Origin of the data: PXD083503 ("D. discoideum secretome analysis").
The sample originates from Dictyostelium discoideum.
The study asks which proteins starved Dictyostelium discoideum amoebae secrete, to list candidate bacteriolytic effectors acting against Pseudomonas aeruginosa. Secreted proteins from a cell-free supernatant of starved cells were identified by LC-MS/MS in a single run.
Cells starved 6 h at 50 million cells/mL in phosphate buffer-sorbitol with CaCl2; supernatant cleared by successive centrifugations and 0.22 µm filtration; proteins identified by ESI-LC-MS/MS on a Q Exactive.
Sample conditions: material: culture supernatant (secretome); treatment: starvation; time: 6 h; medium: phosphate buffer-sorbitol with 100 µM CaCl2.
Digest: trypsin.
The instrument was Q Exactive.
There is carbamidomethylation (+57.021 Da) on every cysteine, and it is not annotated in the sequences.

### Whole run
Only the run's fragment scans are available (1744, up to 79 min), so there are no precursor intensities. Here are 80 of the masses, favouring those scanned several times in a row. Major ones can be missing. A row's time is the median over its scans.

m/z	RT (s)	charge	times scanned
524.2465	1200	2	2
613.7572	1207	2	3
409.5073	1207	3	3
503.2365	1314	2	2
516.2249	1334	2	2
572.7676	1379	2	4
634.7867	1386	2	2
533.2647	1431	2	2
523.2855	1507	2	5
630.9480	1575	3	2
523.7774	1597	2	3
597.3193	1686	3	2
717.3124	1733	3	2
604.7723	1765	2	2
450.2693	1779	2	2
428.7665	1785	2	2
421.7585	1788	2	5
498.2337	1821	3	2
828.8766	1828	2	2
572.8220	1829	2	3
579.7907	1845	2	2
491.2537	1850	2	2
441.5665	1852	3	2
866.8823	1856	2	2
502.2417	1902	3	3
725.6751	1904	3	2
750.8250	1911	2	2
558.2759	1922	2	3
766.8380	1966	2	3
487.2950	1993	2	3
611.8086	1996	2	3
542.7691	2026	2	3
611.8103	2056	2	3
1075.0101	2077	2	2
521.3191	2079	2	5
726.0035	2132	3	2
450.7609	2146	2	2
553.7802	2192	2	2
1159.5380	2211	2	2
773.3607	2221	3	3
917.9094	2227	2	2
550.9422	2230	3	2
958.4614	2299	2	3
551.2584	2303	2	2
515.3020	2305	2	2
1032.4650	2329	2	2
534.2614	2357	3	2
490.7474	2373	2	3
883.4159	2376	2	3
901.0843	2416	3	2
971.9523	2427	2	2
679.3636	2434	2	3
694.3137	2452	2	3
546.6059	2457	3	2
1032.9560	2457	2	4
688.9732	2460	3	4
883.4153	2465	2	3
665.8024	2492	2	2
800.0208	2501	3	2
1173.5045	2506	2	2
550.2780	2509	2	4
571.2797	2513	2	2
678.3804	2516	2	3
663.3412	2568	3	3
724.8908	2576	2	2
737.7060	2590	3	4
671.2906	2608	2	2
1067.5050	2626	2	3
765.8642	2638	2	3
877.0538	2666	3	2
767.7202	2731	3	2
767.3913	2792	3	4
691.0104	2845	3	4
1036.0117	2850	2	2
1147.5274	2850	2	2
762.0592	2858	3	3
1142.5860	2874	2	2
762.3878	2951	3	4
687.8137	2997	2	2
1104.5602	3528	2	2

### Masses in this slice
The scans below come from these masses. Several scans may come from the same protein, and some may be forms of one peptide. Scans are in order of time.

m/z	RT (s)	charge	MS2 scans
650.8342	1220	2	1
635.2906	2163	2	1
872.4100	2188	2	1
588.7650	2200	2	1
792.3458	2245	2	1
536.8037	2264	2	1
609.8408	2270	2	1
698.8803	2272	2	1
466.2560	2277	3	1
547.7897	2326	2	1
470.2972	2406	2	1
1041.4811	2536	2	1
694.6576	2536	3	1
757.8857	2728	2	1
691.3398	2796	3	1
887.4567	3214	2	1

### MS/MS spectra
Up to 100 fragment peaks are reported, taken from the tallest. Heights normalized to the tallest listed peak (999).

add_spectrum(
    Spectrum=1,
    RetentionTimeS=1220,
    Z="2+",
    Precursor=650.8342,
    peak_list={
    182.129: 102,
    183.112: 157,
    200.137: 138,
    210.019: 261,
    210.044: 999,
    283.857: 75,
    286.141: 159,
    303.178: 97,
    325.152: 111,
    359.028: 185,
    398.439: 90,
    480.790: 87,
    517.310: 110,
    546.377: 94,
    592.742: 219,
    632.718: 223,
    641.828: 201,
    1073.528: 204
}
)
Marked peaks: 200.137 a2, 303.178 y2, 325.152 b3-17, 517.310 y4, 641.828 parent-18^2, 1073.528 y9
Proposed peptides:
  QVNANQETLQR (90%)

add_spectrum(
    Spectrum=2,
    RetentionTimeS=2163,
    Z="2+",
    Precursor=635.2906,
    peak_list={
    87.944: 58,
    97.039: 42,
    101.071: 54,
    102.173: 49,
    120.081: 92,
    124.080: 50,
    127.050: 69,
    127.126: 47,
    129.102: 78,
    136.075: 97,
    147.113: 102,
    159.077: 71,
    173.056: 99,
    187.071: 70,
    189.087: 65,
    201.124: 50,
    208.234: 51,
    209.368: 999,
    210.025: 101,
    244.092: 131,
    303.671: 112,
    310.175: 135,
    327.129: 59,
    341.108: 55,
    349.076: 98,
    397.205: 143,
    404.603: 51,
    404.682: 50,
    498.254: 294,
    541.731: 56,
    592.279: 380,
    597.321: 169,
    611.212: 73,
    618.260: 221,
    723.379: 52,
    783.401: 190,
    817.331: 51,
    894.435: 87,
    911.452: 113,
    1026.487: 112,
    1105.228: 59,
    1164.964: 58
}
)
Marked peaks: 101.071 immonium Q, 129.102 y1-18, 136.075 immonium Y, 147.113 y1, 173.056 b2, 244.092 b3, 310.175 y2, 341.108 b4-18, 397.205 y3, 498.254 y4, 597.321 y5, 783.401 y6, 894.435 y7-17, 911.452 y7, 1026.487 y8
Proposed peptides:
  GDADQWVTSYK (99%)

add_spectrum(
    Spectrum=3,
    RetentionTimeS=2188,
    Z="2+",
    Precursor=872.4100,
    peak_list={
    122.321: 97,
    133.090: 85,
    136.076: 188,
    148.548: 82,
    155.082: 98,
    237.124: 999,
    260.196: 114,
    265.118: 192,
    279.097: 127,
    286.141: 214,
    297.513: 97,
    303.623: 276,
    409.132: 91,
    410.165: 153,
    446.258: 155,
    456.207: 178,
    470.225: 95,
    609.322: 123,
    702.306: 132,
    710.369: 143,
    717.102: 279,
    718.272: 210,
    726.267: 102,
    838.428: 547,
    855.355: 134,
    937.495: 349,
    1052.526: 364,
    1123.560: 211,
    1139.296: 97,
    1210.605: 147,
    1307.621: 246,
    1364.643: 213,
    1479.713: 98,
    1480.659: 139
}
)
Marked peaks: 136.076 immonium Y, 155.082 internal GP, 237.124 a2, 260.196 y2, 265.118 b2, 279.097 internal YD, 286.141 internal ADV, 446.258 y4, 470.225 internal PSADV, 609.322 y5, 710.369 y6, 838.428 y8, 937.495 y9, 1052.526 y10, 1123.560 y11
Proposed peptides:
  TYDGPSADVGATYGEIK (99%)

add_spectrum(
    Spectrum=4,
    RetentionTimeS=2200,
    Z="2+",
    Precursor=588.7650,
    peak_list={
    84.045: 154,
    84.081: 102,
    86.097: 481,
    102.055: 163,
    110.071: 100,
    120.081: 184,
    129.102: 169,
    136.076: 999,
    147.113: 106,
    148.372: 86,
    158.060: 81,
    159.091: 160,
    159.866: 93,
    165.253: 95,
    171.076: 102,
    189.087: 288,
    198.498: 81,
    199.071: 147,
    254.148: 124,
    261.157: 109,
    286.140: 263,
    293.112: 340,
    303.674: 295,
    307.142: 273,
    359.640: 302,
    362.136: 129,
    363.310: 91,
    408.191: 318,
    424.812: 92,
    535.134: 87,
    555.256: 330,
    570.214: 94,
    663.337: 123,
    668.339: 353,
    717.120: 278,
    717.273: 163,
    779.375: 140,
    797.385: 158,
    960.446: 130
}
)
Marked peaks: 84.045 immonium E-18, 84.081 immonium K-17, 86.097 immonium L/I, 102.055 a1, 120.081 immonium F, 129.102 y1-18, 136.076 immonium Y, 147.113 y1, 189.087 a2, 199.071 b2-18, 261.157 internal IF, 293.112 internal YE, 307.142 y2, 362.136 b3-18, 408.191 y3, 555.256 y4, 668.339 y5, 779.375 y6-18, 797.385 y6, 960.446 y7
Proposed peptides:
  ESYEIFTCK (99%)

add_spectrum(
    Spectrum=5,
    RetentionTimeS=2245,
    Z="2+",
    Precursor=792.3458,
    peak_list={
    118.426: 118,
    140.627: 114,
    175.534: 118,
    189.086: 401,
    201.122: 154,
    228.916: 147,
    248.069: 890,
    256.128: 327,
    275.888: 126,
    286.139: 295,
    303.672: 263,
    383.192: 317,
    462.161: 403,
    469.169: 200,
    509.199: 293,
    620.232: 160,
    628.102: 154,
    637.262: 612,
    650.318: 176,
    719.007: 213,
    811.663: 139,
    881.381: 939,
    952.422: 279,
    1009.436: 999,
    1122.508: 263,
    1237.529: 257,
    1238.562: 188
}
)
Marked peaks: 248.069 b2, 286.139 internal DIG, 462.161 b4, 509.199 y4, 620.232 y5-17, 637.262 y5, 881.381 y7, 952.422 y8, 1009.436 y9, 1122.508 y10, 1237.529 y11
Proposed peptides:
  SCVDIGAPFQSCDK (99%)

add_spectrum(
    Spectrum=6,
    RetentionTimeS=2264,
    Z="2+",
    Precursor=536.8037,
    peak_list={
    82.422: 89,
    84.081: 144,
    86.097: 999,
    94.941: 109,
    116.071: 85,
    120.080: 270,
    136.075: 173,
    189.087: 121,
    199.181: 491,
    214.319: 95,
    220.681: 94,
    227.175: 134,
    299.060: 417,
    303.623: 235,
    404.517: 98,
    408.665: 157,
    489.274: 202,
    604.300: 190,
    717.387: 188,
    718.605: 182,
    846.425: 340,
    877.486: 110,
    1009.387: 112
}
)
Marked peaks: 86.097 immonium L/I, 199.181 a2, 227.175 b2, 489.274 y4, 604.300 y5, 717.387 y6, 846.425 y7
Proposed peptides:
  LLEIDSNLR (99%)

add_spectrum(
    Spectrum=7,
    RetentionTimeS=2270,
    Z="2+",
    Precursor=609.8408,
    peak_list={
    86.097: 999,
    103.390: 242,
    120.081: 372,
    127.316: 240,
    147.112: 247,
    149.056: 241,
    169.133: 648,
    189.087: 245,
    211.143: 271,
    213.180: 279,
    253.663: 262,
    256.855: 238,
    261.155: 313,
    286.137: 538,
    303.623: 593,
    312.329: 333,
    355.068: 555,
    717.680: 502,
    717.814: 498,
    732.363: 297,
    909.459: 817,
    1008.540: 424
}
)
Marked peaks: 86.097 immonium L/I, 147.112 y1, 211.143 b2, 261.155 y2, 909.459 y8, 1008.540 y9
Proposed peptides:
  LPVDGSLYINK (80%)

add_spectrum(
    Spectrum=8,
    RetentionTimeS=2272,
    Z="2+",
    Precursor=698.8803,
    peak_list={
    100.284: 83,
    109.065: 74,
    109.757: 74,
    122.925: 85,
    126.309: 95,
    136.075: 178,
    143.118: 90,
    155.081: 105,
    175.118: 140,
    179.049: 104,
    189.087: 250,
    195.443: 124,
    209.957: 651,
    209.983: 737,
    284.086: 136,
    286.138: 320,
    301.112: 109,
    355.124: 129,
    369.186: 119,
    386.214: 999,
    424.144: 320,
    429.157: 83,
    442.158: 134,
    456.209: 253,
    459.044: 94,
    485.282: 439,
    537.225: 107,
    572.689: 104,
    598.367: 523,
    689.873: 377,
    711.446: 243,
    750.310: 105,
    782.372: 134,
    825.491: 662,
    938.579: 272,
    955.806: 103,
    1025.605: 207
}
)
Marked peaks: 175.118 y1, 284.086 b3-17, 301.112 b3, 355.124 b4-17, 369.186 y3-17, 386.214 y3, 442.158 b5-17, 485.282 y4, 598.367 y5, 689.873 parent-18^2, 711.446 y6, 782.372 b8-17, 825.491 y7, 938.579 y8, 1025.605 y9
Proposed peptides:
  QGDASINIIVPNR (99%)

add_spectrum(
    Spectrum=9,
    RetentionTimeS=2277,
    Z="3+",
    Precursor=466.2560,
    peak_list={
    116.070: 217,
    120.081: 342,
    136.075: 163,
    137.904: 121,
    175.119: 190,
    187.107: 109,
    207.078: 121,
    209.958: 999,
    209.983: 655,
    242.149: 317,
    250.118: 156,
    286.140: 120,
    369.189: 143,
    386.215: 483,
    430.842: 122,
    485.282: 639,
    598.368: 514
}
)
The same neutral mass as scan 8, in a different charge state and at about the same time. The peaks in common include scan 8's y1, y3, y4 and y5.
Marked peaks: 175.119 y1, 369.189 y3-17, 386.215 y3, 485.282 y4, 598.368 y5
Proposed peptides:
  QGDASINIIVPNR (90%)

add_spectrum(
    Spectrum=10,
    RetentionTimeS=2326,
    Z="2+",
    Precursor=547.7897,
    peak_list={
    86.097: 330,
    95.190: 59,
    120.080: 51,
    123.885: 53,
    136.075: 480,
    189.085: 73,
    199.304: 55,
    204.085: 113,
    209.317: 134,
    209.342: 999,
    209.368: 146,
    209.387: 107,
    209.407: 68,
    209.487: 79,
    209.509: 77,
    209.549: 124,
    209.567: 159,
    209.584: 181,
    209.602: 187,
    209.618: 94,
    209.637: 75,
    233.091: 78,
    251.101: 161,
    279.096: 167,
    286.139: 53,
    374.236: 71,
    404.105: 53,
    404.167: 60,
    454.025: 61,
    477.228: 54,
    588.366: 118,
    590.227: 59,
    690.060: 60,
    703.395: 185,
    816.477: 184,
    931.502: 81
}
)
Marked peaks: 86.097 immonium L/I, 136.075 immonium Y, 251.101 a2, 279.096 b2, 374.236 y3, 588.366 y5, 703.395 y6, 816.477 y7, 931.502 y8
Proposed peptides:
  YDIDTINLK (99%)

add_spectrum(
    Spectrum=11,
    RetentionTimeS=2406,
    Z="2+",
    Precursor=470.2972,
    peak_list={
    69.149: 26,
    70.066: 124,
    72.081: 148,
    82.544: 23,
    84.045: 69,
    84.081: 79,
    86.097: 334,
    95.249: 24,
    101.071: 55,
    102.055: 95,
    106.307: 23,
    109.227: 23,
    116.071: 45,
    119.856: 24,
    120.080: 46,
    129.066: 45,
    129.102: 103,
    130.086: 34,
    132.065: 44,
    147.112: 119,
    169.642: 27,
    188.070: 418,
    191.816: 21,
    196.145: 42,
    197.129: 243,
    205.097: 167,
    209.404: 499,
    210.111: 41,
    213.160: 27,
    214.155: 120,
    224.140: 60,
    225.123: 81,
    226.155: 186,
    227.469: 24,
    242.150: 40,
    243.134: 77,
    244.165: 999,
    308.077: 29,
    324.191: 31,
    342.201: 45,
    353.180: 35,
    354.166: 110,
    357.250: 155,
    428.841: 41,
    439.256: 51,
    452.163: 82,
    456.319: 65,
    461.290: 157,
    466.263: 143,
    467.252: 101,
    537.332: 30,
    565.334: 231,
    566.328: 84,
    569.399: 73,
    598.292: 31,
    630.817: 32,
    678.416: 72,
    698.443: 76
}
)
Marked peaks: 70.066 immonium P, 72.081 immonium V, 84.045 immonium E-18, 84.081 immonium K-17, 86.097 immonium L/I, 101.071 a1, 102.055 immonium E, 129.102 y1-18, 130.086 y1-17, 147.112 y1, 213.160 internal LV, 214.155 a2, 224.140 b2-18, 225.123 b2-17, 226.155 y2-18, 242.150 b2, 243.134 internal LE, 244.165 y2, 324.191 internal ELV-18, 342.201 internal ELV, 353.180 b3-18, 354.166 b3-17, 357.250 y3, 456.319 y4, 461.290 parent-18^2, 466.263 b4-18, 467.252 b4-17, 565.334 b5-18, 569.399 y5, 678.416 b6-18, 698.443 y6
Proposed peptides:
  QLELVIPK (99%)

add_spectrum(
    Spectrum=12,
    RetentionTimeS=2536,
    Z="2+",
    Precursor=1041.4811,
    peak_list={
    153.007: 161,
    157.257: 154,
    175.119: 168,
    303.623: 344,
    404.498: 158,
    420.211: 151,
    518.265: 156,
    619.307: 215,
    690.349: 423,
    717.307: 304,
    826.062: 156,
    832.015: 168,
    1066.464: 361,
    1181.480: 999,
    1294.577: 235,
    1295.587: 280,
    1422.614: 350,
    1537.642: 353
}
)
Marked peaks: 175.119 y1, 518.265 y4, 619.307 y5, 690.349 y6, 1066.464 y9, 1181.480 y10, 1294.577 y11, 1295.587 y11+i, 1422.614 y12, 1537.642 y13
Proposed peptides:
  VALNFDQIDCTDATNQTR (99%)

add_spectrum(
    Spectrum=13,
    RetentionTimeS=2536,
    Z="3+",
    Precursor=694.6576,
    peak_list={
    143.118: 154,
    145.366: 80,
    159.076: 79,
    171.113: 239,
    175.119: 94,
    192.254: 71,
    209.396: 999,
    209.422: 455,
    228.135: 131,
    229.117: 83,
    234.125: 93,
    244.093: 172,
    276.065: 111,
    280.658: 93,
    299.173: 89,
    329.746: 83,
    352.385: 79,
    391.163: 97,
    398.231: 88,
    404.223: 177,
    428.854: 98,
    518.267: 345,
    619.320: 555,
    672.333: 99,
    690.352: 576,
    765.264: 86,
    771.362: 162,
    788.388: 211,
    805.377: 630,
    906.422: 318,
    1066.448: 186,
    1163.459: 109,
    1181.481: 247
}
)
Same neutral mass as scan 12, at another charge and at about the same time. Shared peaks include scan 12's y1, y4, y5, y6, y9 and y10.
Marked peaks: 143.118 a2, 171.113 b2, 175.119 y1, 228.135 internal LN, 229.117 internal ID, 244.093 internal DQ, 276.065 internal DC, 299.173 internal ALN, 391.163 internal FDQ, 404.223 y3, 518.267 y4, 619.320 y5, 672.333 y6-18, 690.352 y6, 771.362 b7-17, 788.388 b7, 805.377 y7, 906.422 y8, 1066.448 y9, 1163.459 y10-18, 1181.481 y10
Proposed peptides:
  VALNFDQIDCTDATNQTR (99%)

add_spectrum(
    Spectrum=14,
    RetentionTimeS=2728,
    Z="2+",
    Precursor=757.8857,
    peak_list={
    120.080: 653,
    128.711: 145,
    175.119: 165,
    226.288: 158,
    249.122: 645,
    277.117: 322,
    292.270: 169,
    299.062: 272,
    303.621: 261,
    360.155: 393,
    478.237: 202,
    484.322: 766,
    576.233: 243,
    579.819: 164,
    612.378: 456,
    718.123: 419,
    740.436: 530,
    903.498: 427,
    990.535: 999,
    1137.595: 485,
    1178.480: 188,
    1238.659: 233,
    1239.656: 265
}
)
Marked peaks: 120.080 immonium F, 175.119 y1, 249.122 a2, 277.117 b2, 360.155 b3-18, 484.322 y4, 612.378 y5, 740.436 y6, 903.498 y7, 990.535 y8, 1137.595 y9, 1238.659 y10, 1239.656 y10+i
Proposed peptides:
  EFTFSYQQPVIR (99%)

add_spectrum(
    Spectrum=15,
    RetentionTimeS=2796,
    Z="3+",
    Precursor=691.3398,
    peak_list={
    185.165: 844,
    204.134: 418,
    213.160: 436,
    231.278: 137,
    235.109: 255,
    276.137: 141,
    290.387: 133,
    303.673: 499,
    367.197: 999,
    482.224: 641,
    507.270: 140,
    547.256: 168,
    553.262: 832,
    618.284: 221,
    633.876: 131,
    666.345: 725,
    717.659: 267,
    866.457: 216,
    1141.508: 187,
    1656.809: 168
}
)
Marked peaks: no ion series assigned
Proposed peptides: unassigned

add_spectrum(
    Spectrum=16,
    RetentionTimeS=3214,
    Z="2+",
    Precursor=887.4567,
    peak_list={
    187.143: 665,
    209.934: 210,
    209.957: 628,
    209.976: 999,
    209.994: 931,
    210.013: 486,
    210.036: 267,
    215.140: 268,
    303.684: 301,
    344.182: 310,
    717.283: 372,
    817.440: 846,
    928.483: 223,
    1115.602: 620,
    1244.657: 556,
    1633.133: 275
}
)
Marked peaks: 187.143 a2, 215.140 b2, 344.182 b3, 817.440 y7, 928.483 y8-17, 1115.602 y10, 1244.657 y11
Proposed peptides:
  TIEWEGIQPFLESPK (90%)

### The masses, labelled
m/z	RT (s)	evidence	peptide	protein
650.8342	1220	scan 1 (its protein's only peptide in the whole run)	QVNANQETLQR	vatM (rests on one peptide)
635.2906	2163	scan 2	GDADQWVTSYK	dscA-1
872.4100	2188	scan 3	TYDGPSADVGATYGEIK	IPT/TIG domain-containing protein (Q55D91)
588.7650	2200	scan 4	ESYEIFTCK	IPT/TIG domain-containing protein (Q55D91)
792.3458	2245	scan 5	SCVDIGAPFQSCDK	cpvl
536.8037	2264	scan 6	LLEIDSNLR	cpvl
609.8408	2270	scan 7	LPVDGSLYINK (uncertain)	IPT/TIG domain-containing protein (Q55D91), if the peptide is right
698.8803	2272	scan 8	QGDASINIIVPNR	IPT/TIG domain-containing protein (Q55D91)
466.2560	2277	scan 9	QGDASINIIVPNR	IPT/TIG domain-containing protein (Q55D91)
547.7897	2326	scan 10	YDIDTINLK	IPT/TIG domain-containing protein (Q55D91)
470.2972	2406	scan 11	QLELVIPK	IPT/TIG domain-containing protein (Q55D91)
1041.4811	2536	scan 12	VALNFDQIDCTDATNQTR	dscA-1 (or a close relative)
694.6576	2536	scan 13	VALNFDQIDCTDATNQTR	dscA-1 (or a close relative)
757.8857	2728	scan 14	EFTFSYQQPVIR	IPT/TIG domain-containing protein (Q55D91)
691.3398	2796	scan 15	unknown	-
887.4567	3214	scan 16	TIEWEGIQPFLESPK	cpvl

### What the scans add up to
- Scans 2, 12 and 13: 2 peptides of Discoidin-1 subunit A (dscA-1, P02886). These scans cover residues 80-90 and 198-215 of its 253 residues. 1 of the peptides could also come from a close relative.
- Scans 3, 4, 8, 9, 10, 11 and 14: 6 peptides of IPT/TIG domain-containing protein (DDB_G0269740, Q55D91). These scans cover residues 58-66, 74-82, 484-504, 526-537 and 576-592 of its 755 residues. Scan 7 may belong here too.
- Scans 5, 6 and 16: 3 peptides of Probable serine carboxypeptidase CPVL (cpvl, Q869Q8). These scans cover residues 73-95 and 428-442 of its 500 residues.